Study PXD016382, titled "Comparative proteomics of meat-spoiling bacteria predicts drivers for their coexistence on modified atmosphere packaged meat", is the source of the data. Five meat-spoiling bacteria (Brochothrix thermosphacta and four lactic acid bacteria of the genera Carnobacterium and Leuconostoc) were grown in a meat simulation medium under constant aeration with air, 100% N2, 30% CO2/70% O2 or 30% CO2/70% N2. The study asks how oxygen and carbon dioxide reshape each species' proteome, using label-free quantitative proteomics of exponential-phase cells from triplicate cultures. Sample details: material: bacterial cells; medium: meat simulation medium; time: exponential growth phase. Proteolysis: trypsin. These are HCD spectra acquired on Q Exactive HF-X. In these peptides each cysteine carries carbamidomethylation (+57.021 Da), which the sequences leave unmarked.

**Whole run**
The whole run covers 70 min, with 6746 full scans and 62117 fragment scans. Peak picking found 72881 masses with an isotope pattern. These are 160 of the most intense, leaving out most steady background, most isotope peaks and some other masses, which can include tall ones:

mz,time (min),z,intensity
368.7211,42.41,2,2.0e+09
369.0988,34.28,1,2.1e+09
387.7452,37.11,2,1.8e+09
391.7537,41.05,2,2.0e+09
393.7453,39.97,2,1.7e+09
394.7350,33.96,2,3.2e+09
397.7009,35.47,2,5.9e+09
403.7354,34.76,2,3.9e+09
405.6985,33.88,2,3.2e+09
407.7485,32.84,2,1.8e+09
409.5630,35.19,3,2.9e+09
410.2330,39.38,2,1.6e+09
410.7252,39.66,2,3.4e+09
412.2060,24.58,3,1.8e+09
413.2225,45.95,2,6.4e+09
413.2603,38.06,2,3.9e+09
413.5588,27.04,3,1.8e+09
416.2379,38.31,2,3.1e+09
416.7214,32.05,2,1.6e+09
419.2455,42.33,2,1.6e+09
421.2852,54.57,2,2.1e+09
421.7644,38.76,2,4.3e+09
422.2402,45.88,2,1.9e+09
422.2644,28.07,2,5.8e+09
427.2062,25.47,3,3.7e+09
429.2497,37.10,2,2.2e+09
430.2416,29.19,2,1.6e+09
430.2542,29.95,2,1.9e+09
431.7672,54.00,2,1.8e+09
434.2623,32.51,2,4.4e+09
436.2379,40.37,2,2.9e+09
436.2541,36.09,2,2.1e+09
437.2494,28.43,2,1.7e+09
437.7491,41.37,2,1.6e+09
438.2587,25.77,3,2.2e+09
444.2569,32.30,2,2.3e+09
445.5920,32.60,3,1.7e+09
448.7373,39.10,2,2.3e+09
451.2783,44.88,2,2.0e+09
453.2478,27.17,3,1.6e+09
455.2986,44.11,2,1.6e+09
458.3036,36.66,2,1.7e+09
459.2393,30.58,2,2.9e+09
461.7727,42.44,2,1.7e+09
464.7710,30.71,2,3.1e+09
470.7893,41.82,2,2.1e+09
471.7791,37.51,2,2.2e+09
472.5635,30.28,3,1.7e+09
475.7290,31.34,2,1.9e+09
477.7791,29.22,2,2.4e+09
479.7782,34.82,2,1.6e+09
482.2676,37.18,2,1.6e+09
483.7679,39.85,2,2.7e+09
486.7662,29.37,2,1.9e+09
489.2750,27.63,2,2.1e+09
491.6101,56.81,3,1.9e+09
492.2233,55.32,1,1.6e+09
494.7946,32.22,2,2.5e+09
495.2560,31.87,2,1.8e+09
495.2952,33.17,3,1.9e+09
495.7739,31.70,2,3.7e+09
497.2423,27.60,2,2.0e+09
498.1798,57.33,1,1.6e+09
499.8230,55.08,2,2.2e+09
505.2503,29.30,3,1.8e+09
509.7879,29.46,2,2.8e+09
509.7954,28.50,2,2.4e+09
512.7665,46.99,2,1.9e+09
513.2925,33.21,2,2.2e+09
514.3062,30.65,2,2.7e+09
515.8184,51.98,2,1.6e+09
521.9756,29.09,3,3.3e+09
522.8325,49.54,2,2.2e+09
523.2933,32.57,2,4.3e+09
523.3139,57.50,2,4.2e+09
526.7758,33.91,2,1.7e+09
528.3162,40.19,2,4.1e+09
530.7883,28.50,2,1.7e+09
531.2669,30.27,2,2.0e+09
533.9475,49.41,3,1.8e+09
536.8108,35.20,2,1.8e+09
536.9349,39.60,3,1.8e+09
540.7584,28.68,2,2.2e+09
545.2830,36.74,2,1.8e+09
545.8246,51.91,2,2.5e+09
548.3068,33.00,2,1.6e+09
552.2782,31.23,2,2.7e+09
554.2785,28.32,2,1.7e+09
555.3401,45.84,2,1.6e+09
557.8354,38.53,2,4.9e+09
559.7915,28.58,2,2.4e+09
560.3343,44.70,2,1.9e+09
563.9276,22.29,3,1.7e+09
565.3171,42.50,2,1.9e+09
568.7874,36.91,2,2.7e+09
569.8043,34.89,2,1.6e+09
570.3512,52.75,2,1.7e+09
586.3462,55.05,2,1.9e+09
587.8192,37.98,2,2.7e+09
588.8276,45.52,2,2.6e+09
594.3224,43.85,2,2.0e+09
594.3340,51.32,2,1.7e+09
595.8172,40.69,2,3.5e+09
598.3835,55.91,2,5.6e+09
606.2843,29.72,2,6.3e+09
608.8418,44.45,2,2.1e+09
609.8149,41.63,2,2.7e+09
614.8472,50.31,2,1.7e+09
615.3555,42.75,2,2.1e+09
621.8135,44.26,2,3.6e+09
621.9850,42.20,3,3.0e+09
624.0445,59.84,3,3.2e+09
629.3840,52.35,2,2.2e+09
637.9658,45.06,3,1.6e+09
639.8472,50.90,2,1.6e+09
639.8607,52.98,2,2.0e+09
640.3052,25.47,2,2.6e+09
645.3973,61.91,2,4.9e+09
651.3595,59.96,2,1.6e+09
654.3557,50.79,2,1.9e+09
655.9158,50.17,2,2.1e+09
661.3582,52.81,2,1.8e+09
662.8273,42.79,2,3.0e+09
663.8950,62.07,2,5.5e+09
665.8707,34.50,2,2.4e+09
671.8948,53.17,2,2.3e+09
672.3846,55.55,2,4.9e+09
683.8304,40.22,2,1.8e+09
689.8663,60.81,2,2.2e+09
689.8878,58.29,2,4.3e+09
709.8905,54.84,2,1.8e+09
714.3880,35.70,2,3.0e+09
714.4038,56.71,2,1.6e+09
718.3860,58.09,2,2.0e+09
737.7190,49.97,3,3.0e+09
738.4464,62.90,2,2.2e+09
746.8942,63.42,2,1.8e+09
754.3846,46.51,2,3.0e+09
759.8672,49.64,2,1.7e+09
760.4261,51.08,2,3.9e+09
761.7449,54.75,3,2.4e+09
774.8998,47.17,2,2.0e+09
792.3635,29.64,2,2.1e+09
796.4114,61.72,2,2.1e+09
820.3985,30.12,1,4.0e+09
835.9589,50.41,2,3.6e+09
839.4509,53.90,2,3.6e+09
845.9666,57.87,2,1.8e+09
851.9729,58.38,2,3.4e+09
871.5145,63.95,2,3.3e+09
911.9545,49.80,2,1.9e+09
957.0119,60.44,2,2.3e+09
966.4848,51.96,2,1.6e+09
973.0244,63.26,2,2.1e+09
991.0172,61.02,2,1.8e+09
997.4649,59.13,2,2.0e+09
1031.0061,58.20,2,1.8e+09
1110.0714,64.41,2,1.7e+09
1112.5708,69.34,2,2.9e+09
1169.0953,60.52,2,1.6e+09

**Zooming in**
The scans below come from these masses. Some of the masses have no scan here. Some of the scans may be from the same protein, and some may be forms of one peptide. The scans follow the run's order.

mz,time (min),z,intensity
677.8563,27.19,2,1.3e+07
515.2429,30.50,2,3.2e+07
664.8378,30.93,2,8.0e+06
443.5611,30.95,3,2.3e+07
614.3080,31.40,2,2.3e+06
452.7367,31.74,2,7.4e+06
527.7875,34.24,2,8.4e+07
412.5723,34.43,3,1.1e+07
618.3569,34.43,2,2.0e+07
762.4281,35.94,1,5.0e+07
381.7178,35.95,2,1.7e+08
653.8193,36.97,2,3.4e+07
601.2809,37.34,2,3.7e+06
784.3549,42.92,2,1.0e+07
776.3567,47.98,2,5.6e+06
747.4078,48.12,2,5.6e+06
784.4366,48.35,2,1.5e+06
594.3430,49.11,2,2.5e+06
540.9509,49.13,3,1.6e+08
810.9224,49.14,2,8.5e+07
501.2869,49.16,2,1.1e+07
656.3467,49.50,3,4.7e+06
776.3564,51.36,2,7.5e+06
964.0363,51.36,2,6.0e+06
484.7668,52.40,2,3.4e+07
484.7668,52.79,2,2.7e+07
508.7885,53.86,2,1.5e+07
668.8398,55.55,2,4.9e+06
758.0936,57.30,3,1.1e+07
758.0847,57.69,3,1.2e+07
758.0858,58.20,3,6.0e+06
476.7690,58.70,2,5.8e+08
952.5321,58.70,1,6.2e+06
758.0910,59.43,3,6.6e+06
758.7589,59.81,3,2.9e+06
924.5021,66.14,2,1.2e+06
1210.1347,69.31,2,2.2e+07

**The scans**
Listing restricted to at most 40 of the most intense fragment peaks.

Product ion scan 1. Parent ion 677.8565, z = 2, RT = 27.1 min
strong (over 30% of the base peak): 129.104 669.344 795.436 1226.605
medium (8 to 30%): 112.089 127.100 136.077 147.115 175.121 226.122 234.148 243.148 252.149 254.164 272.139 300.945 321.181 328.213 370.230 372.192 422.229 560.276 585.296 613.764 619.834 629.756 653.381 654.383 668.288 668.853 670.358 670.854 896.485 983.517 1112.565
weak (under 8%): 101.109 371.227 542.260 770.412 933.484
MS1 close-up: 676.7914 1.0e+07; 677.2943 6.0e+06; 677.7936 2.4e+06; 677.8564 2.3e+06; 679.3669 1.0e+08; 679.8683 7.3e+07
Rank 1: KNESTPLYTSSK
Probability: 0.99
Source protein: Cell wall anchor protein (CKN69_07105, A0A7Z8CYK2)
Fragment assignments:
* 147.12 = y(1)
* 234.15 = y(2)
* 321.18 = y(3)
* 422.23 = y(4)
* 585.30 = y(5)
* 795.44 = y(7)
* 896.49 = y(8)
* 983.52 = y(9)
* 1112.57 = y(10)
* 1226.61 = y(11)
* 243.15 = b(2)
* 372.19 = b(3)
* 560.28 = b(5)
* 770.41 = b(7)
* 933.48 = b(8)
* 129.10 = y(1)-H2O
* 226.12 = b(2)-NH3
* 542.26 = b(5)-H2O
* 101.11 = a(1)
* 668.85 = parent-H2O^2
* 669.34 = parent-NH3^2
* 136.08 = Y immonium

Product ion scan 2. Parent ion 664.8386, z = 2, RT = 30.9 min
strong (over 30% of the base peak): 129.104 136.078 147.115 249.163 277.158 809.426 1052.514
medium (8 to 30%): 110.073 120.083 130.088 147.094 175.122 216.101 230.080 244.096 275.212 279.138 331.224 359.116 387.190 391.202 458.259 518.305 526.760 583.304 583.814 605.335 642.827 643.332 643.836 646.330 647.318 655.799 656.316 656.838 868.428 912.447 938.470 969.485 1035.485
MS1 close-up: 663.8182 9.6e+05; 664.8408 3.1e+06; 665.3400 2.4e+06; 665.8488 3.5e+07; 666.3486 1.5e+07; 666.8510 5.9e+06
Rank 1: YLNEGFSGGEKK
Probability: 0.99
Source protein: Fe-S cluster assembly ATPase SufC (sufC, A0A2R8A2W2)
Fragment assignments:
* 147.12 = y(1)
* 275.21 = y(2)
* 518.31 = y(5)
* 605.34 = y(6)
* 809.43 = y(8)
* 938.47 = y(9)
* 1052.51 = y(10)
* 526.76 = y(10)^2
* 583.30 = y(11)^2
* 277.16 = b(2)
* 391.20 = b(3)
* 129.10 = y(1)-H2O
* 130.09 = y(1)-NH3
* 1035.49 = y(10)-NH3
* 249.16 = a(2)
* 216.10 = internal NE-CO
* 244.10 = internal NE
* 120.08 = F immonium
* 136.08 = Y immonium

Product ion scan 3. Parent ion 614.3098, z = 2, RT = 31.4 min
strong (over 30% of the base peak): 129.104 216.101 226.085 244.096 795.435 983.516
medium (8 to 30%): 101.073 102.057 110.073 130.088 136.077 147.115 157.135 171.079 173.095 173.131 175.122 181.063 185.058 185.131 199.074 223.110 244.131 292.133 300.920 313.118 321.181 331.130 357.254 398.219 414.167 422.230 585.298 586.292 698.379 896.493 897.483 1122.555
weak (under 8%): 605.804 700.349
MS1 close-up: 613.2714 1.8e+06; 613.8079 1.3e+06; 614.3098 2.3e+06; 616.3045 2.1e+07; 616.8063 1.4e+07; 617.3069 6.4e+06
Rank 1: NESTPLYTSSK picked at isotope +1
Probability: 0.99
Source protein: Cell wall anchor protein (CKN69_07105, A0A7Z8CYK2)
Fragment assignments:
* 147.12 = y(1)
* 321.18 = y(3)
* 422.23 = y(4)
* 585.30 = y(5)
* 698.38 = y(6)
* 795.44 = y(7)
* 398.22 = y(7)^2
* 983.52 = y(9)
* 244.10 = b(2)
* 331.13 = b(3)
* 129.10 = y(1)-H2O
* 130.09 = y(1)-NH3
* 226.09 = b(2)-H2O
* 313.12 = b(3)-H2O
* 414.17 = b(4)-H2O
* 216.10 = a(2)
* 102.06 = E immonium
* 136.08 = Y immonium

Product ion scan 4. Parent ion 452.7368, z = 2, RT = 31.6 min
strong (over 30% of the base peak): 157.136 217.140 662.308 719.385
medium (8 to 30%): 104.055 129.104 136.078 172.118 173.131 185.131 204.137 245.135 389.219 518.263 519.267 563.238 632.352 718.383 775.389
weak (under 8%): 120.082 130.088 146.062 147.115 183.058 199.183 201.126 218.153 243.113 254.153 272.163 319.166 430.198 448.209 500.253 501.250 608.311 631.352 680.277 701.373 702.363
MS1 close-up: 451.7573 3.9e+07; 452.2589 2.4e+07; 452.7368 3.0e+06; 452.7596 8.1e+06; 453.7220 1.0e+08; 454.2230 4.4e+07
Rank 1: KNSNEQGK
Probability: 0.35
Source protein: DUF4352 domain-containing protein (MX635_02710, A0AAW8R8V3), if the peptide is right
Fragment assignments:
* 147.12 = y(1)
* 204.14 = y(2)
* 662.31 = y(6)
* 130.09 = y(1)-NH3

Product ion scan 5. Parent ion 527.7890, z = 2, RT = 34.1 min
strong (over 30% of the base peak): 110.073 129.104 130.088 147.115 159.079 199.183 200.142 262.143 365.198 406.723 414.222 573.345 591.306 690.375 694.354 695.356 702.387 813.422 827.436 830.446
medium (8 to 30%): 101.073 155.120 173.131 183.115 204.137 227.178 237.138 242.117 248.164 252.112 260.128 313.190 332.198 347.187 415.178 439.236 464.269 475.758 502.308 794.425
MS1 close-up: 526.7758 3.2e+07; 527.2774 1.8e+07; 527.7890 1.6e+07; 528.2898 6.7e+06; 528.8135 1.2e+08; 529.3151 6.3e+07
Rank 1: NLHVSIEDK
Probability: 0.99
Source protein: Fe-S cluster assembly ATPase SufC (sufC, A0A2R8A2W2)
Fragment assignments:
* 147.12 = y(1)
* 262.14 = y(2)
* 591.31 = y(5)
* 690.38 = y(6)
* 827.44 = y(7)
* 414.22 = y(7)^2
* 365.20 = b(3)
* 464.27 = b(4)
* 129.10 = y(1)-H2O
* 130.09 = y(1)-NH3
* 347.19 = b(3)-H2O
* 200.14 = a(2)
* 110.07 = H immonium

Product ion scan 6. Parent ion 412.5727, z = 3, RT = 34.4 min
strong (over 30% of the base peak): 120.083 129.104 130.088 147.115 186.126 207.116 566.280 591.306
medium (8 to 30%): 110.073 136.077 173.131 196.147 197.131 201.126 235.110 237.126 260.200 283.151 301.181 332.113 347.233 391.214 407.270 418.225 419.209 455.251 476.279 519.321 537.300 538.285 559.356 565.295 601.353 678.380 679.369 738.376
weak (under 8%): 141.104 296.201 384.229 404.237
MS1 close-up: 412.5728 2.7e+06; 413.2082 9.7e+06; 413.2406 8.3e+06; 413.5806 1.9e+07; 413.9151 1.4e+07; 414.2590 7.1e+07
Rank 1: NVINANLHNVK
Probability: 0.60
Source protein: Cell wall anchor protein (CKN69_07105, A0A7Z8CYK2), if the peptide is right
Fragment assignments:
* 147.12 = y(1)
* 455.25 = y(8)^2
* 130.09 = y(1)-NH3
* 186.13 = a(2)
* 110.07 = H immonium

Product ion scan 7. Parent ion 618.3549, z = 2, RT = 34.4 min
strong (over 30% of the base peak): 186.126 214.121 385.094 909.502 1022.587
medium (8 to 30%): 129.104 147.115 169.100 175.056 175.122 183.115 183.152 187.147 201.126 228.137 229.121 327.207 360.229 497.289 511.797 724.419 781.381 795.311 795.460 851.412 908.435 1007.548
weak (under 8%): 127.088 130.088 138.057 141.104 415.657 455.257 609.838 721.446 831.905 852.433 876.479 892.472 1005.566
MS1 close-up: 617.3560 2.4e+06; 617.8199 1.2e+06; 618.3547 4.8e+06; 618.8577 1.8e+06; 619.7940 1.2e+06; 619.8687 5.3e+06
Rank 1: NVINANLHNVK
Probability: 0.99
Source protein: Cell wall anchor protein (CKN69_07105, A0A7Z8CYK2)
Fragment assignments:
* 147.12 = y(1)
* 360.23 = y(3)
* 497.29 = y(4)
* 724.42 = y(6)
* 795.46 = y(7)
* 909.50 = y(8)
* 455.26 = y(8)^2
* 1022.59 = y(9)
* 511.80 = y(9)^2
* 214.12 = b(2)
* 327.21 = b(3)
* 876.48 = b(8)
* 129.10 = y(1)-H2O
* 130.09 = y(1)-NH3
* 892.47 = y(8)-NH3
* 1005.57 = y(9)-NH3
* 186.13 = a(2)
* 609.84 = parent-NH3^2
* 228.14 = internal IN

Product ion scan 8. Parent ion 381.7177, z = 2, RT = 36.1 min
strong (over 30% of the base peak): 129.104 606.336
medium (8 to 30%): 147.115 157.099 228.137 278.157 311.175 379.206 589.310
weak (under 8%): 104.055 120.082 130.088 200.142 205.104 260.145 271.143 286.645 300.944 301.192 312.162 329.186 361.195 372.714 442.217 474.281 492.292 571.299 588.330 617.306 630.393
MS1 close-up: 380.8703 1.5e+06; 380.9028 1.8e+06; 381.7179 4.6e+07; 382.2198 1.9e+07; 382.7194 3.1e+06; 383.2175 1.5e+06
Rank 1: GVNLTMK
Probability: 0.99
Source protein: Fe-S cluster assembly ATPase SufC (sufC, A0A2R8A2W2)
Fragment assignments:
* 147.12 = y(1)
* 278.16 = y(2)
* 379.21 = y(3)
* 492.29 = y(4)
* 606.34 = y(5)
* 157.10 = b(2)
* 271.14 = b(3)
* 130.09 = y(1)-NH3
* 260.15 = y(2)-H2O
* 361.20 = y(3)-H2O
* 474.28 = y(4)-H2O
* 588.33 = y(5)-H2O
* 589.31 = y(5)-NH3
* 129.10 = a(2)
* 372.71 = parent-H2O^2
* 200.14 = internal NL-CO
* 228.14 = internal NL
* 311.18 = internal NLT-H2O
* 329.19 = internal NLT
* 104.06 = M immonium

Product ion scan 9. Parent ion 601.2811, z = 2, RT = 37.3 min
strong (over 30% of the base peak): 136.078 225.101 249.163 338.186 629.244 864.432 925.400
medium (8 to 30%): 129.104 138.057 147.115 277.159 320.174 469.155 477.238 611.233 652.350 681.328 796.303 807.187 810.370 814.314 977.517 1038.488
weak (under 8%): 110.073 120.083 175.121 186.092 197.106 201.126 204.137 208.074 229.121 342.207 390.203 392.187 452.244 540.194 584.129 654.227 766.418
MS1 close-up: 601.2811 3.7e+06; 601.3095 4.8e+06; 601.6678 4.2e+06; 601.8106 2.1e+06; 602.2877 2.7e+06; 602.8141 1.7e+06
Against scan 2, the neutral mass is about 127.12 Da lighter. Shared peaks include that scan's b(2) and y(1). Shifted by that mass: that scan's y(10) to 925.40 (y(9) here).
Rank 1: YLN(+0.98)EGFSGGEK
Probability: 0.99
Source protein: Fe-S cluster assembly ATPase SufC (sufC, A0A2R8A2W2)
Fragment assignments:
* 147.12 = y(1)
* 390.20 = y(4)
* 477.24 = y(5)
* 681.33 = y(7)
* 810.37 = y(8)
* 925.40 = y(9)
* 1038.49 = y(10)
* 277.16 = b(2)
* 392.19 = b(3)
* 129.10 = y(1)-H2O
* 249.16 = a(2)
* 120.08 = F immonium
* 136.08 = Y immonium

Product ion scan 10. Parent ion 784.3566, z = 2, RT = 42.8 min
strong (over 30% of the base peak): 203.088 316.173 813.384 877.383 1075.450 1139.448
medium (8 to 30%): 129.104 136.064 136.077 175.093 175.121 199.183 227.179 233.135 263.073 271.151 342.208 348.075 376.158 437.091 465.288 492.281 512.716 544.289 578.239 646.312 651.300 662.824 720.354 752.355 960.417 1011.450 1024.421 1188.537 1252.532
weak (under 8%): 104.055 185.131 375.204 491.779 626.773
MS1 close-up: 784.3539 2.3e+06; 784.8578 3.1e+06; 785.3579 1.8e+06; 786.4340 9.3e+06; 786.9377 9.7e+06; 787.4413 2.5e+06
Rank 1: MAILDM(+15.99)PEEM(+15.99)AER
Probability: 0.99
Source protein: Fe-S cluster assembly ATPase SufC (sufC, A0A2R8A2W2)
Fragment assignments:
* 175.12 = y(1)
* 375.20 = y(3)
* 877.38 = y(7)
* 1024.42 = y(8)
* 512.72 = y(8)^2
* 1139.45 = y(9)
* 1252.53 = y(10)
* 626.77 = y(10)^2
* 203.09 = b(2)
* 316.17 = b(3)
* 544.29 = b(5)
* 813.38 = y(7)-CH4SO
* 960.42 = y(8)-CH4SO
* 1075.45 = y(9)-CH4SO
* 1188.54 = y(10)-CH4SO
* 175.09 = a(2)
* 752.36 = parent-CH4SO^2
* 185.13 = internal AI
* 199.18 = internal IL-CO
* 227.18 = internal IL
* 263.07 = internal DM(+15.99)
* 342.21 = internal ILD
* 376.16 = internal LDM(+15.99)
* 104.06 = M immonium

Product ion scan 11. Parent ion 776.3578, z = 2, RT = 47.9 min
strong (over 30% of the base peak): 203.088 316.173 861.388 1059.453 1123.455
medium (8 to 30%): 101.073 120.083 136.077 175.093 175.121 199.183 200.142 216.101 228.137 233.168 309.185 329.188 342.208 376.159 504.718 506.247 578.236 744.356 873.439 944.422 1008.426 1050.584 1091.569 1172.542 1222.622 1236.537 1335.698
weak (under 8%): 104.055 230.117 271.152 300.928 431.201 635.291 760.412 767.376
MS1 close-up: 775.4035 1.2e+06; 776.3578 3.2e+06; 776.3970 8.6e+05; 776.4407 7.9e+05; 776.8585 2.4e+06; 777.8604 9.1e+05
Against scan 10, the neutral mass is about 16.00 Da lighter. Shared peaks include that scan's b(2), b(3) and y(1). Shifted by that mass, divided by the ion's charge: scan 10's y(7) to 861.39, y(8) to 1008.43, y(8)^2 to 504.72, y(9) to 1123.46, y(10) to 1236.54.
Rank 1: MAILDM(+15.99)PEEMAER
Probability: 0.99
Source protein: Fe-S cluster assembly ATPase SufC (sufC, A0A2R8A2W2)
Fragment assignments:
* 175.12 = y(1)
* 506.25 = y(4)
* 635.29 = y(5)
* 861.39 = y(7)
* 431.20 = y(7)^2
* 1008.43 = y(8)
* 504.72 = y(8)^2
* 1123.46 = y(9)
* 1236.54 = y(10)
* 203.09 = b(2)
* 316.17 = b(3)
* 944.42 = y(8)-CH4SO
* 1059.45 = y(9)-CH4SO
* 1172.54 = y(10)-CH4SO
* 175.09 = a(2)
* 744.36 = parent-CH4SO^2
* 342.21 = internal ILD
* 376.16 = internal LDM(+15.99)
* 104.06 = M immonium

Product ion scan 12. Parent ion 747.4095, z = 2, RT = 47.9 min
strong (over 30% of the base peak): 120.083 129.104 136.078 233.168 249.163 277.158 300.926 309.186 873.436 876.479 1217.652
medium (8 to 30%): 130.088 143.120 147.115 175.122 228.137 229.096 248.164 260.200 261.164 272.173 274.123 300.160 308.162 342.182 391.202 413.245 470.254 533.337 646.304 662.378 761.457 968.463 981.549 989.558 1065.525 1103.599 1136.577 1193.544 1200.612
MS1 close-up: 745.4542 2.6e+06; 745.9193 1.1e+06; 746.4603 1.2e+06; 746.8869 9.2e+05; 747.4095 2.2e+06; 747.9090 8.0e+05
Rank 1: YINNLDVEATITK
Probability: 0.99
Source protein: Cell wall anchor protein (CKN69_07105, A0A7Z8CYK2)
Fragment assignments:
* 147.12 = y(1)
* 248.16 = y(2)
* 533.34 = y(5)
* 662.38 = y(6)
* 761.46 = y(7)
* 876.48 = y(8)
* 989.56 = y(9)
* 1103.60 = y(10)
* 1217.65 = y(11)
* 277.16 = b(2)
* 391.20 = b(3)
* 129.10 = y(1)-H2O
* 130.09 = y(1)-NH3
* 249.16 = a(2)
* 228.14 = internal IN
* 229.10 = internal NN
* 300.16 = internal VEA
* 342.18 = internal INN
* 136.08 = Y immonium

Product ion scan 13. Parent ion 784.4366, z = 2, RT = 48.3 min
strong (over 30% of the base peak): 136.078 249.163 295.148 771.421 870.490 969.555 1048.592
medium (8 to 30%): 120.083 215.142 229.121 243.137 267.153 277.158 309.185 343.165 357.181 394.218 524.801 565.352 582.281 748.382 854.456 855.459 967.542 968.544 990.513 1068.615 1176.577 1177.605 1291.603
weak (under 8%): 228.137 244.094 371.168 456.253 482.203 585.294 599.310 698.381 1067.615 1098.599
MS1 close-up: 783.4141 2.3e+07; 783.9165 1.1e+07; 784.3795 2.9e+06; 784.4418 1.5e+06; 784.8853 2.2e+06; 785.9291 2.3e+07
Rank 1: LELNEVVPSQVNAR
Probability: 0.90
Source protein: Cell wall anchor protein (CKN69_07105, A0A7Z8CYK2)
Fragment assignments:
* 771.42 = y(7)
* 870.49 = y(8)
* 969.56 = y(9)
* 1098.60 = y(10)
* 243.14 = b(2)
* 599.31 = b(5)
* 698.38 = b(6)
* 582.28 = b(5)-NH3
* 215.14 = a(2)
* 343.17 = internal NEV
* 357.18 = internal ELN
* 456.25 = internal LNEV
Likely interfering peptide: YLDGEEITEEELK (2+), giving b(2) 277.16, y(6) 748.38, y(8) 990.51, y(10) 1176.58, y(11) 1291.60

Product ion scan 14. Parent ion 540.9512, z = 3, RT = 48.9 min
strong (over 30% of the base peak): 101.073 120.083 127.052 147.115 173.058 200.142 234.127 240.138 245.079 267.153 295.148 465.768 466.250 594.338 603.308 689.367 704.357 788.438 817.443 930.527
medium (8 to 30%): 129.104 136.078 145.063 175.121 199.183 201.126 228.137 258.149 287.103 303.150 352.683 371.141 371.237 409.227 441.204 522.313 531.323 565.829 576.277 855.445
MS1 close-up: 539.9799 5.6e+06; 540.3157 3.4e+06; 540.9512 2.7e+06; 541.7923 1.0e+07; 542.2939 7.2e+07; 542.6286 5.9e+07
Rank 1: GDNFGSLIITHYQR
Probability: 0.99
Source protein: Fe-S cluster assembly ATPase SufC (sufC, A0A2R8A2W2)
Fragment assignments:
* 175.12 = y(1)
* 466.25 = y(3)
* 603.31 = y(4)
* 704.36 = y(5)
* 352.68 = y(5)^2
* 817.44 = y(6)
* 409.23 = y(6)^2
* 930.53 = y(7)
* 465.77 = y(7)^2
* 522.31 = y(8)^2
* 565.83 = y(9)^2
* 594.34 = y(10)^2
* 173.06 = b(2)
* 287.10 = b(3)
* 145.06 = a(2)
* 201.13 = internal SL
* 240.14 = internal GSL-H2O
* 258.15 = internal GSL
* 371.24 = internal GSLI
* 101.07 = Q immonium
* 120.08 = F immonium
* 136.08 = Y immonium

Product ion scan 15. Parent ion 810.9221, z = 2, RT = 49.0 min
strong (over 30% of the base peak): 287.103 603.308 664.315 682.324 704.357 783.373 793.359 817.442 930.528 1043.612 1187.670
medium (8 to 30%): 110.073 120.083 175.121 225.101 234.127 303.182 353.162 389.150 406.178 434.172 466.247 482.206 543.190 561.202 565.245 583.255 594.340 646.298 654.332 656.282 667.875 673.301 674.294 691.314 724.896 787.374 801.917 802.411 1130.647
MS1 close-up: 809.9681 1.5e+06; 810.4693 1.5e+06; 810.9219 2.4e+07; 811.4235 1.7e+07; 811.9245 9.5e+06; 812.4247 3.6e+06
The same neutral mass as scan 14, at another charge and at about the same time. Shared peaks include that scan's b(3), y(1), y(3), y(4), y(5), y(6), y(7) and y(10)^2.
Rank 1: GDNFGSLIITHYQR
Probability: 0.99
Source protein: Fe-S cluster assembly ATPase SufC (sufC, A0A2R8A2W2)
Fragment assignments:
* 175.12 = y(1)
* 303.18 = y(2)
* 466.25 = y(3)
* 603.31 = y(4)
* 704.36 = y(5)
* 817.44 = y(6)
* 930.53 = y(7)
* 1043.61 = y(8)
* 1130.65 = y(9)
* 1187.67 = y(10)
* 594.34 = y(10)^2
* 667.88 = y(11)^2
* 724.90 = y(12)^2
* 287.10 = b(3)
* 434.17 = b(4)
* 691.31 = b(7)
* 561.20 = b(6)-NH3
* 673.30 = b(7)-H2O
* 674.29 = b(7)-NH3
* 787.37 = b(8)-NH3
* 406.18 = a(4)
* 801.92 = parent-H2O^2
* 802.41 = parent-NH3^2
* 110.07 = H immonium
* 120.08 = F immonium

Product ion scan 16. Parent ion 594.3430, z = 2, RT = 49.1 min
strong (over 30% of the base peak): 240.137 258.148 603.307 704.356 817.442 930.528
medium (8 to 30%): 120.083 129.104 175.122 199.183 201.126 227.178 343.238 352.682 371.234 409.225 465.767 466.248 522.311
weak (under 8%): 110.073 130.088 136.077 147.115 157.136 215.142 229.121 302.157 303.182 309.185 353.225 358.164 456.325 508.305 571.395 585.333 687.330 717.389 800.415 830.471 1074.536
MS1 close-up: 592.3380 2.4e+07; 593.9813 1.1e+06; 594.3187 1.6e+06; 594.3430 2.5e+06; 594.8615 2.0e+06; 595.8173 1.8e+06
Compared with scan 15, this peptide measures about 433.16 Da lighter. Recurring here: that scan's y(1), y(2), y(3), y(4), y(5), y(6) and y(7). Moved by the same mass: scan 15's b(7) to 258.15 (b(3) here).
Rank 1: GSLIITHYQR
Probability: 0.90
Source protein: Fe-S cluster assembly ATPase SufC (sufC, A0A2R8A2W2)
Fragment assignments:
* 175.12 = y(1)
* 303.18 = y(2)
* 466.25 = y(3)
* 603.31 = y(4)
* 704.36 = y(5)
* 352.68 = y(5)^2
* 817.44 = y(6)
* 409.23 = y(6)^2
* 930.53 = y(7)
* 465.77 = y(7)^2
* 522.31 = y(8)^2
* 258.15 = b(3)
* 371.23 = b(4)
* 687.33 = y(5)-NH3
* 800.42 = y(6)-NH3
* 240.14 = b(3)-H2O
* 353.23 = b(4)-H2O
* 343.24 = a(4)
* 585.33 = parent-H2O^2
* 199.18 = internal LI-CO
* 201.13 = internal SL
* 215.14 = internal IT
* 227.18 = internal LI
* 110.07 = H immonium
* 136.08 = Y immonium

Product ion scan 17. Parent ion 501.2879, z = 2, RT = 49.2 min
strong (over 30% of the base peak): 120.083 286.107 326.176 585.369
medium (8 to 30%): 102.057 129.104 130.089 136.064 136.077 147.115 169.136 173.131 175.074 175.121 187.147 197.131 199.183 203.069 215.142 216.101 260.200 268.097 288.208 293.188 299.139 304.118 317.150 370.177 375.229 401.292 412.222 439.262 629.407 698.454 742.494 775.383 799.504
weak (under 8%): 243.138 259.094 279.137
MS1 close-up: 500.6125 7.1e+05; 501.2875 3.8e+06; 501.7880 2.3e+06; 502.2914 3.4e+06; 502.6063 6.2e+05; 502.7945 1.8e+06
Rank 1: DSTLPIDLK
Probability: 0.99
Source protein: Cell wall anchor protein (CKN69_07105, A0A7Z8CYK2)
Fragment assignments:
* 147.12 = y(1)
* 260.20 = y(2)
* 375.23 = y(3)
* 585.37 = y(5)
* 293.19 = y(5)^2
* 698.45 = y(6)
* 799.50 = y(7)
* 203.07 = b(2)
* 304.12 = b(3)
* 129.10 = y(1)-H2O
* 130.09 = y(1)-NH3
* 286.11 = b(3)-H2O
* 175.07 = a(2)
* 187.15 = internal TL-CO
* 197.13 = internal TL-H2O
* 215.14 = internal TL
* 326.18 = internal PID
* 439.26 = internal LPID

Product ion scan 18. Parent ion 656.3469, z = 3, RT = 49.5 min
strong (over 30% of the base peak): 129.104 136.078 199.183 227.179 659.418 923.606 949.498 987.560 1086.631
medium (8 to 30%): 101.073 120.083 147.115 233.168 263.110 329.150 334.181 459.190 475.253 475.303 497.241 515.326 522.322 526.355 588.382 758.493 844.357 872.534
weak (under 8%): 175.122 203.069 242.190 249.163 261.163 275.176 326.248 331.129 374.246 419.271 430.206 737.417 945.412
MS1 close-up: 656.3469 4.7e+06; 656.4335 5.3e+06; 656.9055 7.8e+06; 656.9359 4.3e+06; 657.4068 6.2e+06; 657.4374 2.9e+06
Rank 1: SDQQILGYIPDNTPIHR
Probability: 0.90
Source protein: Energy-coupling factor transporter transmembrane protein EcfT (CKN69_06915, A0A2R8A331)
Fragment assignments:
* 175.12 = y(1)
* 522.32 = y(4)
* 737.42 = y(6)
* 949.50 = y(8)
* 475.25 = y(8)^2
* 203.07 = b(2)
* 331.13 = b(3)
* 459.19 = b(4)
* 101.07 = Q immonium
* 136.08 = Y immonium
Likely interfering peptide: LIVDNVAITVQK (2+), giving y(1) 147.12, b(2) 227.18, y(2) 275.18, b(3) 326.25, y(3) 374.25, y(5) 588.38, y(6) 659.42, y(7) 758.49, y(8) 872.53, y(9) 987.56, y(10) 1086.63

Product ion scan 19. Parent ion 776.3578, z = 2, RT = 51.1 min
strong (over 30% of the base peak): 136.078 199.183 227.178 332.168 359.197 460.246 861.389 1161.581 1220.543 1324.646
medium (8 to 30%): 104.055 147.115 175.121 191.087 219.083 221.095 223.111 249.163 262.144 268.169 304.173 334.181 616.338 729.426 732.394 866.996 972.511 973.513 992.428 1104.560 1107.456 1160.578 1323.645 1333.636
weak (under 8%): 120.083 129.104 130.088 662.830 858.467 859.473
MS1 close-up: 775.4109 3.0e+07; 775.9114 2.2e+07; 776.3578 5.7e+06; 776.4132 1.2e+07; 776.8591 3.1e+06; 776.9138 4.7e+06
Rank 1: M(+15.99)AILDMPEEMAER
Probability: 0.99
Source protein: Fe-S cluster assembly ATPase SufC (sufC, A0A2R8A2W2)
Fragment assignments:
* 175.12 = y(1)
* 861.39 = y(7)
* 992.43 = y(8)
* 1107.46 = y(9)
* 1220.54 = y(10)
* 1333.64 = y(11)
* 219.08 = b(2)
* 332.17 = b(3)
* 268.17 = b(3)-CH4SO
* 191.09 = a(2)
* 304.17 = a(3)
* 104.06 = M immonium
Likely interfering peptide: ILYGMNELGVTPDK (2+), giving y(1) 147.12, b(2) 227.18, y(2) 262.14, y(3) 359.20, y(4) 460.25, y(6) 616.34, y(7) 729.43, y(8) 858.47, y(9) 972.51, y(11) 1160.58, y(12) 1323.65

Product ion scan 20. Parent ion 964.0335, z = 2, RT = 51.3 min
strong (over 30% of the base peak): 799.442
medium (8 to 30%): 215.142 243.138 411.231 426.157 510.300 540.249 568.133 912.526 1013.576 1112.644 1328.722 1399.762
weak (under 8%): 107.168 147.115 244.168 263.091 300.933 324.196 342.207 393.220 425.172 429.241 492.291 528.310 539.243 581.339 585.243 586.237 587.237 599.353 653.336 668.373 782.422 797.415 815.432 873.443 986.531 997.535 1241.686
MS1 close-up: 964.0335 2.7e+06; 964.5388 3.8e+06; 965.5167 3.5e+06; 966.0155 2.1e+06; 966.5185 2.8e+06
Rank 1: EIVSVASEVTIPANQEIK
Probability: 0.99
Source protein: Cell wall anchor protein (CKN69_07105, A0A7Z8CYK2)
Fragment assignments:
* 147.12 = y(1)
* 799.44 = y(7)
* 912.53 = y(8)
* 1013.58 = y(9)
* 1112.64 = y(10)
* 1241.69 = y(11)
* 1328.72 = y(12)
* 1399.76 = y(13)
* 243.14 = b(2)
* 342.21 = b(3)
* 429.24 = b(4)
* 528.31 = b(5)
* 599.35 = b(6)
* 815.43 = b(8)
* 782.42 = y(7)-NH3
* 324.20 = b(3)-H2O
* 411.23 = b(4)-H2O
* 510.30 = b(5)-H2O
* 581.34 = b(6)-H2O
* 668.37 = b(7)-H2O
* 797.42 = b(8)-H2O
* 997.54 = b(10)-H2O
* 215.14 = a(2)
* 540.25 = internal PANQE
* 653.34 = internal PANQEI

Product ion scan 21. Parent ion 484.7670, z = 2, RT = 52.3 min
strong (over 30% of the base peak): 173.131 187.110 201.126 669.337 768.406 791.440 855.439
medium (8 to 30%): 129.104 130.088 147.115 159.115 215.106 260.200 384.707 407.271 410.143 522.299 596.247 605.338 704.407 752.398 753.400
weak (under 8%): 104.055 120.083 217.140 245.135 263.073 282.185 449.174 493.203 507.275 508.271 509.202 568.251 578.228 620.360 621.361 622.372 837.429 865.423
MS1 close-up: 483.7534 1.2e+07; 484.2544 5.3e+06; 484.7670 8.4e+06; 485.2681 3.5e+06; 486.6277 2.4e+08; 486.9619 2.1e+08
Rank 1: ISVM(+15.99)DFIK
Probability: 0.99
Source protein: Fe-S cluster assembly ATPase SufC (sufC, A0A2R8A2W2)
Fragment assignments:
* 147.12 = y(1)
* 260.20 = y(2)
* 407.27 = y(3)
* 522.30 = y(4)
* 669.34 = y(5)
* 768.41 = y(6)
* 384.71 = y(6)^2
* 855.44 = y(7)
* 201.13 = b(2)
* 129.10 = y(1)-H2O
* 130.09 = y(1)-NH3
* 605.34 = y(5)-CH4SO
* 704.41 = y(6)-CH4SO
* 791.44 = y(7)-CH4SO
* 837.43 = y(7)-H2O
* 282.19 = b(3)-H2O
* 173.13 = a(2)
* 159.12 = internal SV-CO
* 187.11 = internal SV
* 263.07 = internal M(+15.99)D
* 410.14 = internal M(+15.99)DF
* 449.17 = internal SVM(+15.99)D
* 104.06 = M immonium
* 120.08 = F immonium

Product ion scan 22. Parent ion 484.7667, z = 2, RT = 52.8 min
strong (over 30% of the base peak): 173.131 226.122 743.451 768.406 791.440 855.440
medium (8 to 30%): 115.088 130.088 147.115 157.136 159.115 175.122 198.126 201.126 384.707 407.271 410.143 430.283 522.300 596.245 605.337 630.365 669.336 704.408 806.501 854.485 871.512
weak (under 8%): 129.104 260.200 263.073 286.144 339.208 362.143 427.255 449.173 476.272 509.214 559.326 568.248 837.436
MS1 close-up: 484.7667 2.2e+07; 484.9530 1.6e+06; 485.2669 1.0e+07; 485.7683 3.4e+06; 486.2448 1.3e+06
The same precursor as scan 21 and at about the same time. The peaks in common include scan 21's y(1), y(2), y(3), y(4), y(5), y(6), y(6)^2 and y(7).
Rank 1: ISVM(+15.99)DFIK
Probability: 0.99
Source protein: Fe-S cluster assembly ATPase SufC (sufC, A0A2R8A2W2)
Fragment assignments:
* 147.12 = y(1)
* 260.20 = y(2)
* 407.27 = y(3)
* 522.30 = y(4)
* 669.34 = y(5)
* 768.41 = y(6)
* 384.71 = y(6)^2
* 855.44 = y(7)
* 201.13 = b(2)
* 129.10 = y(1)-H2O
* 130.09 = y(1)-NH3
* 605.34 = y(5)-CH4SO
* 704.41 = y(6)-CH4SO
* 791.44 = y(7)-CH4SO
* 837.44 = y(7)-H2O
* 173.13 = a(2)
* 263.07 = internal M(+15.99)D
* 362.14 = internal VM(+15.99)D
* 410.14 = internal M(+15.99)DF
* 449.17 = internal SVM(+15.99)D
* 509.21 = internal VM(+15.99)DF

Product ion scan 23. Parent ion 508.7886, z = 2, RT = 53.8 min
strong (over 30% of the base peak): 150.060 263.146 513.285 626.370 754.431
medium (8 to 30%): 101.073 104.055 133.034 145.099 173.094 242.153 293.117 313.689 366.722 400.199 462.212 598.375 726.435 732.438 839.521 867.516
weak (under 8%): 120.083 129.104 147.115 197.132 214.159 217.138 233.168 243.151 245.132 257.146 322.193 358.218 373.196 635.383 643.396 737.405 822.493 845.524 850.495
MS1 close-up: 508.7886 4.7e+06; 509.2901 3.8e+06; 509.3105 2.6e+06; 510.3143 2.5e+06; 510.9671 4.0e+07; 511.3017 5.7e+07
Rank 1: RNEILQLM
Probability: 0.98
Source protein: Fe-S cluster assembly ATPase SufC (sufC, A0A2R8A2W2)
Fragment assignments:
* 150.06 = y(1)
* 263.15 = y(2)
* 400.20 = b(3)
* 513.29 = b(4)
* 257.15 = b(4)^2
* 626.37 = b(5)
* 313.69 = b(5)^2
* 754.43 = b(6)
* 867.52 = b(7)
* 373.20 = y(3)-H2O
* 737.41 = b(6)-NH3
* 850.50 = b(7)-NH3
* 598.38 = a(5)
* 726.44 = a(6)
* 839.52 = a(7)
* 214.16 = internal LQ-CO
* 242.15 = internal LQ
* 101.07 = Q immonium
* 104.06 = M immonium

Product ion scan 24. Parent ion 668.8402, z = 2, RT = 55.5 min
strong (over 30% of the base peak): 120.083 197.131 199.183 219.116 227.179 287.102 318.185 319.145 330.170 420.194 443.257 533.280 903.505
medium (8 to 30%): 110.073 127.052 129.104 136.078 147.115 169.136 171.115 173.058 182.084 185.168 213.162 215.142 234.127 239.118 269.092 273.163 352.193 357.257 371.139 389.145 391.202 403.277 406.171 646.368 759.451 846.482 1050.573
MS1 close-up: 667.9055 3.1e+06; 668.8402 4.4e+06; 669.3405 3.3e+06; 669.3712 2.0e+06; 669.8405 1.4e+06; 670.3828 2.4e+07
Relative to scan 15, this peptide measures about 284.16 Da lighter. The peaks in common include that scan's b(3). Shifted by that mass: that scan's y(3) to 182.08 (y(1) here), y(4) to 319.15 (y(2) here), y(5) to 420.19 (y(3) here), y(6) to 533.28 (y(4) here), y(7) to 646.37 (y(5) here).
Rank 1: GDNFGSLIITHY
Probability: 0.99
Source protein: Fe-S cluster assembly ATPase SufC (sufC, A0A2R8A2W2)
Fragment assignments:
* 182.08 = y(1)
* 319.15 = y(2)
* 420.19 = y(3)
* 533.28 = y(4)
* 646.37 = y(5)
* 759.45 = y(6)
* 846.48 = y(7)
* 903.51 = y(8)
* 1050.57 = y(9)
* 173.06 = b(2)
* 287.10 = b(3)
* 269.09 = b(3)-H2O
* 197.13 = internal IT-H2O
* 199.18 = internal LI-CO
* 215.14 = internal IT
* 227.18 = internal LI
* 239.12 = internal TH
* 110.07 = H immonium
* 120.08 = F immonium
* 136.08 = Y immonium

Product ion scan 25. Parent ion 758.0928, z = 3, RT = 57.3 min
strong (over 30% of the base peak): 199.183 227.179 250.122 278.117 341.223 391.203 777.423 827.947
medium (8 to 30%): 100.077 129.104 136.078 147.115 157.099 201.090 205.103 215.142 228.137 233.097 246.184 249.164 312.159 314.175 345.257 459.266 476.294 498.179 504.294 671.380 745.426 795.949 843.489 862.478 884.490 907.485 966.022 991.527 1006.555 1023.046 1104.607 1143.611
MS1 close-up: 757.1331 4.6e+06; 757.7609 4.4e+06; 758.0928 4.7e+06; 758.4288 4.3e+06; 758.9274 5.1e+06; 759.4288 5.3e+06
Rank 1: LLNYITPDVVHVMM(+15.99)NGIVVK picked at isotope +1
Probability: 0.55
Could also be: LLNYITPDVVHVM(+15.99)MNGIVVK picked at isotope +1 (0.45)
The doubt is over which residue is modified.
Source protein: Fe-S cluster assembly ATPase SufC (sufC, A0A2R8A2W2)
Fragment assignments (top candidate):
* 147.12 = y(1)
* 246.18 = y(2)
* 345.26 = y(3)
* 907.49 = y(8)
* 1006.56 = y(9)
* 1143.61 = y(10)
* 671.38 = y(12)^2
* 777.42 = y(14)^2
* 827.95 = y(15)^2
* 884.49 = y(16)^2
* 966.02 = y(17)^2
* 1023.05 = y(18)^2
* 227.18 = b(2)
* 341.22 = b(3)
* 504.29 = b(4)
* 129.10 = y(1)-H2O
* 843.49 = y(8)-CH4SO
* 745.43 = y(14)-CH4SO^2
* 795.95 = y(15)-CH4SO^2
* 199.18 = a(2)
* 476.29 = a(4)
* 215.14 = internal IT
* 228.14 = internal LN
* 250.12 = internal NY-CO
* 278.12 = internal NY
* 312.16 = internal PDV
* 314.18 = internal DVV
* 391.20 = internal LNY
* 136.08 = Y immonium

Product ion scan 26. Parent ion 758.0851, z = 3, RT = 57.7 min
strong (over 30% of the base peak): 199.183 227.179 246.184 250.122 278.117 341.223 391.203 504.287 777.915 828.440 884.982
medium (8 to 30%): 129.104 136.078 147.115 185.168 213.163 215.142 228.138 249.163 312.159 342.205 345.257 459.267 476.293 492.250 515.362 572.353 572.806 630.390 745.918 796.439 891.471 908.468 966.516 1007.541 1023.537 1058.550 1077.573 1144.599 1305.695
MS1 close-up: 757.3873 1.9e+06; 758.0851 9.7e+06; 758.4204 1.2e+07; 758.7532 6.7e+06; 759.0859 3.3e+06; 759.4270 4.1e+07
Rank 1: LLNYITPDVVHVMM(+15.99)N(+0.98)GIVVK
Probability: 0.55
Could also be: LLNYITPDVVHVM(+15.99)MN(+0.98)GIVVK (0.45)
The doubt is over which residue is modified.
Source protein: Fe-S cluster assembly ATPase SufC (sufC, A0A2R8A2W2)
Fragment assignments (top candidate):
* 147.12 = y(1)
* 246.18 = y(2)
* 345.26 = y(3)
* 515.36 = y(5)
* 630.39 = y(6)
* 908.47 = y(8)
* 1007.54 = y(9)
* 1144.60 = y(10)
* 572.81 = y(10)^2
* 777.92 = y(14)^2
* 828.44 = y(15)^2
* 884.98 = y(16)^2
* 966.52 = y(17)^2
* 1023.54 = y(18)^2
* 227.18 = b(2)
* 341.22 = b(3)
* 504.29 = b(4)
* 129.10 = y(1)-H2O
* 745.92 = y(14)-CH4SO^2
* 796.44 = y(15)-CH4SO^2
* 199.18 = a(2)
* 476.29 = a(4)
* 185.17 = internal IV-CO
* 213.16 = internal IV
* 215.14 = internal IT
* 228.14 = internal LN
* 250.12 = internal NY-CO
* 278.12 = internal NY
* 312.16 = internal PDV
* 391.20 = internal LNY
* 492.25 = internal NYIT
* 136.08 = Y immonium

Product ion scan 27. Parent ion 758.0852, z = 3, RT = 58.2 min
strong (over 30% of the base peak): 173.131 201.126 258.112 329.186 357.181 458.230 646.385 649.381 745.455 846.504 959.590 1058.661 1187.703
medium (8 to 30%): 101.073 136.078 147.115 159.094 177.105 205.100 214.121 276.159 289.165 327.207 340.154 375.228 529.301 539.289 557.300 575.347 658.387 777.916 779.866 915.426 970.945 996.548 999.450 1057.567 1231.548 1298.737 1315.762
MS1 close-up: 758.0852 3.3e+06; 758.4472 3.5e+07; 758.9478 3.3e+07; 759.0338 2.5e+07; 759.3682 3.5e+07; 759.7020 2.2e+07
Rank 1: no reliable match

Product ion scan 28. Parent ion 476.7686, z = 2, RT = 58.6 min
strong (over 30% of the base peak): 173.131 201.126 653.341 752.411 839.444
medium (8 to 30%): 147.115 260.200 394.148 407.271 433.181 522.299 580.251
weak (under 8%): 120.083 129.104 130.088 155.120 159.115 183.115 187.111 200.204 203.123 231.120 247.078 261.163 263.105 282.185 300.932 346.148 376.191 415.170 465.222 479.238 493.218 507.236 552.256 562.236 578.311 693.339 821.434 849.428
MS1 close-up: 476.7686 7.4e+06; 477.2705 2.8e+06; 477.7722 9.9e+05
Relative to scan 22, the neutral mass is about 16.00 Da lighter. Shared peaks include scan 22's b(2), y(1), y(2), y(3) and y(4). Shifted by that mass: that scan's y(5) to 653.34, y(6) to 752.41, y(7) to 839.44.
Rank 1: ISVMDFIK
Probability: 0.99
Source protein: Fe-S cluster assembly ATPase SufC (sufC, A0A2R8A2W2)
Fragment assignments:
* 147.12 = y(1)
* 260.20 = y(2)
* 407.27 = y(3)
* 522.30 = y(4)
* 653.34 = y(5)
* 752.41 = y(6)
* 839.44 = y(7)
* 201.13 = b(2)
* 693.34 = b(6)
* 129.10 = y(1)-H2O
* 130.09 = y(1)-NH3
* 821.43 = y(7)-H2O
* 183.12 = b(2)-H2O
* 282.19 = b(3)-H2O
* 173.13 = a(2)
* 159.12 = internal SV-CO
* 187.11 = internal SV
* 203.12 = internal VM-CO
* 231.12 = internal VM
* 247.08 = internal MD
* 261.16 = internal FI
* 263.11 = internal DF
* 346.15 = internal VMD
* 376.19 = internal DFI
* 394.15 = internal MDF
* 433.18 = internal SVMD
* 493.22 = internal VMDF
* 507.24 = internal MDFI
* 120.08 = F immonium

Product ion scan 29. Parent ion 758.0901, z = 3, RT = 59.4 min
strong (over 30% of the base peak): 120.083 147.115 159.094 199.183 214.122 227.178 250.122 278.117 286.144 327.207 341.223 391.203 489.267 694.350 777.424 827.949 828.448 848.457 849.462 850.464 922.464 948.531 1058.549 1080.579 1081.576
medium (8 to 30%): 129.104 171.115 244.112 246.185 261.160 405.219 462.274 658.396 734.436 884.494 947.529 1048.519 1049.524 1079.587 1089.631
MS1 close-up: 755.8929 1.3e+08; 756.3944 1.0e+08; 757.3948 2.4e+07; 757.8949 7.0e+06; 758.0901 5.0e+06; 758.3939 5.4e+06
Rank 1: LLNYITPDVVHVM(+15.99)MNGIVVK picked at isotope +1
Probability: 0.50
Could also be: LLNYITPDVVHVMM(+15.99)NGIVVK picked at isotope +1 (0.40)
The doubt is over which residue is modified.
Source protein: Fe-S cluster assembly ATPase SufC (sufC, A0A2R8A2W2)
Fragment assignments (top candidate):
* 147.12 = y(1)
* 246.19 = y(2)
* 777.42 = y(14)^2
* 827.95 = y(15)^2
* 884.49 = y(16)^2
* 1079.59 = y(19)^2
* 227.18 = b(2)
* 341.22 = b(3)
* 129.10 = y(1)-H2O
* 199.18 = a(2)
* 391.20 = internal LNY
* 828.45 = y(15)^2 iso1

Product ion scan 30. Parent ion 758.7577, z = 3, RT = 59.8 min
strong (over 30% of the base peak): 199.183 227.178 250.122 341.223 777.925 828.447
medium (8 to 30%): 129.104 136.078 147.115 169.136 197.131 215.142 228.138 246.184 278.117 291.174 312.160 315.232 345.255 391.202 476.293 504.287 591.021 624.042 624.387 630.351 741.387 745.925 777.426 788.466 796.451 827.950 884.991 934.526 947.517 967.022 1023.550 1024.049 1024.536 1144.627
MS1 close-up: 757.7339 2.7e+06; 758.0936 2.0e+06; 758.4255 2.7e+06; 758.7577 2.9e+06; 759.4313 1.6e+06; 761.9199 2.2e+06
Rank 1: LLNYITPDVVHVM(+15.99)MN(+0.98)GIVVK picked at isotope +2
Probability: 0.70
Could also be: LLNYITPDVVHVM(+15.99)MNGIVVK picked at isotope +3 (0.10); LLNYITPDVVHVMM(+15.99)NGIVVK picked at isotope +3 (0.10)
Source protein: Fe-S cluster assembly ATPase SufC (sufC, A0A2R8A2W2)
Fragment assignments (top candidate):
* 147.12 = y(1)
* 246.18 = y(2)
* 345.26 = y(3)
* 828.45 = y(15)^2
* 227.18 = b(2)
* 341.22 = b(3)
* 504.29 = b(4)
* 129.10 = y(1)-H2O
* 199.18 = a(2)
* 476.29 = a(4)
* 312.16 = internal PDV
* 391.20 = internal LNY
* 136.08 = Y immonium

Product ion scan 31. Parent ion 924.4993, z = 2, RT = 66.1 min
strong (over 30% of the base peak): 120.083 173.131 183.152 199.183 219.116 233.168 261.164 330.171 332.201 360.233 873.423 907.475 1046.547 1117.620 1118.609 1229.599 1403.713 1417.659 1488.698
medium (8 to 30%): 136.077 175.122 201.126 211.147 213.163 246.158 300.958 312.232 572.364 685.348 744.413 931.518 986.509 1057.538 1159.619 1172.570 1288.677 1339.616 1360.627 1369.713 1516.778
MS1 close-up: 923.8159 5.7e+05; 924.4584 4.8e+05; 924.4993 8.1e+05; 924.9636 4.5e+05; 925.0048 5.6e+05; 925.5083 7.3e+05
Rank 1: FAILDEIDSGLDIDALK
Probability: 0.90
Source protein: Fe-S cluster assembly ATPase SufC (sufC, A0A2R8A2W2)
Fragment assignments:
* 931.52 = y(9)
* 1046.55 = y(10)
* 1159.62 = y(11)
* 1288.68 = y(12)
* 1403.71 = y(13)
* 1516.78 = y(14)
* 219.12 = b(2)
* 332.20 = b(3)
* 986.51 = b(9)-H2O
* 120.08 = F immonium

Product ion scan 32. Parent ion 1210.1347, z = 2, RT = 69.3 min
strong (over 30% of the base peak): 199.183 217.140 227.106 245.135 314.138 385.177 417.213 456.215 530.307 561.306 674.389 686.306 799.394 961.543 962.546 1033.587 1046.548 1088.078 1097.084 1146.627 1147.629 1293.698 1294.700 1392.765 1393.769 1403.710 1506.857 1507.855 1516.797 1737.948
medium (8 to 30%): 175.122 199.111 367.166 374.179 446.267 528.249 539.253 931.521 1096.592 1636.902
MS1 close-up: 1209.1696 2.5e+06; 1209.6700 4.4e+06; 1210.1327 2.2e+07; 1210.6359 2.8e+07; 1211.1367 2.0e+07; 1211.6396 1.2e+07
Compared with scan 31, the neutral mass is about 571.27 Da heavier. The peaks in common include scan 31's y(9), y(10), y(13) and y(14).
Rank 1: MIEPTFAILDEIDSGLDIDALK
Probability: 0.90
Source protein: Fe-S cluster assembly ATPase SufC (sufC, A0A2R8A2W2)
Fragment assignments:
* 446.27 = y(4)
* 931.52 = y(9)
* 1046.55 = y(10)
* 1403.71 = y(13)
* 1516.80 = y(14)
* 1088.08 = y(20)^2
* 245.14 = b(2)
* 374.18 = b(3)
* 217.14 = a(2)
* 530.31 = internal PTFAI

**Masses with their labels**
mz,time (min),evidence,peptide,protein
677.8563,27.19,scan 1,KNESTPLYTSSK,Cell wall anchor protein (A0A7Z8CYK2)
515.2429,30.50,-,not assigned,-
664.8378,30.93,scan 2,YLNEGFSGGEKK,sufC
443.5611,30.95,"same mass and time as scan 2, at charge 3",YLNEGFSGGEKK,sufC
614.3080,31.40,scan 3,NESTPLYTSSK picked at isotope +1,Cell wall anchor protein (A0A7Z8CYK2)
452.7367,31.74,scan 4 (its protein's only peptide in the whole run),KNSNEQGK (only a guess),"DUF4352 domain-containing protein (A0AAW8R8V3), if the peptide is right (rests on one peptide)"
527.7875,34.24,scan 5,NLHVSIEDK,sufC
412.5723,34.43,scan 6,NVINANLHNVK (uncertain),"Cell wall anchor protein (A0A7Z8CYK2), if the peptide is right"
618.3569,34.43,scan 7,NVINANLHNVK,Cell wall anchor protein (A0A7Z8CYK2)
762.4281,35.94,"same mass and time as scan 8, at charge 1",GVNLTMK,sufC
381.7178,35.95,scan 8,GVNLTMK,sufC
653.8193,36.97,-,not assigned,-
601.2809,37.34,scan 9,YLN(+0.98)EGFSGGEK,sufC
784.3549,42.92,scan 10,MAILDM(+15.99)PEEM(+15.99)AER,sufC
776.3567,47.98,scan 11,MAILDM(+15.99)PEEMAER,sufC
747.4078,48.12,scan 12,YINNLDVEATITK,Cell wall anchor protein (A0A7Z8CYK2)
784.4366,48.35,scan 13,LELNEVVPSQVNAR,Cell wall anchor protein (A0A7Z8CYK2)
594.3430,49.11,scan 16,GSLIITHYQR,sufC
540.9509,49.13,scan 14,GDNFGSLIITHYQR,sufC
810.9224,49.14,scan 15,GDNFGSLIITHYQR,sufC
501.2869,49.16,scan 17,DSTLPIDLK,Cell wall anchor protein (A0A7Z8CYK2)
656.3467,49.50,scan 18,SDQQILGYIPDNTPIHR,Energy-coupling factor transporter transmembrane protein EcfT (A0A2R8A331)
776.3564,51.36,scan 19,M(+15.99)AILDMPEEMAER,sufC
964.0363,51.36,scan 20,EIVSVASEVTIPANQEIK,Cell wall anchor protein (A0A7Z8CYK2)
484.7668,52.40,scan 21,ISVM(+15.99)DFIK,sufC
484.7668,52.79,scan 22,ISVM(+15.99)DFIK,sufC
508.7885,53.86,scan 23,RNEILQLM,sufC
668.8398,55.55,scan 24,GDNFGSLIITHY,sufC
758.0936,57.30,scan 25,LLNYITPDVVHVMM(+15.99)NGIVVK picked at isotope +1 (site uncertain),sufC
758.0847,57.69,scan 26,LLNYITPDVVHVMM(+15.99)N(+0.98)GIVVK (site uncertain),sufC
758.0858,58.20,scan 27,not assigned,-
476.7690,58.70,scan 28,ISVMDFIK,sufC
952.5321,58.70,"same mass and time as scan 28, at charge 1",ISVMDFIK,sufC
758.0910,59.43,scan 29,LLNYITPDVVHVM(+15.99)MNGIVVK picked at isotope +1 (site uncertain),sufC
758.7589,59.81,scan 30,LLNYITPDVVHVM(+15.99)MN(+0.98)GIVVK picked at isotope +2 (modification uncertain),sufC
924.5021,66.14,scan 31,FAILDEIDSGLDIDALK,sufC
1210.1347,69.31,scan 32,MIEPTFAILDEIDSGLDIDALK,sufC

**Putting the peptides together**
- Scans 1, 3, 7, 12, 13, 17 and 20: 7 peptides of Cell wall anchor protein (CKN69_07105, A0A7Z8CYK2). These scans cover residues 103-129, 195-219 and 222-246 of its 372 residues. Scan 6 may belong here too.
- Scans 2, 5, 8, 9, 10, 11, 14, 15, 16, 19, 21, 22, 23, 24, 25, 26, 28, 29, 30, 31 and 32: 13 peptides of Fe-S cluster assembly ATPase SufC (sufC, A0A2R8A2W2). These scans cover residues 8-16, 21-27, 115-122, 128-182 and 193-226 of its 257 residues.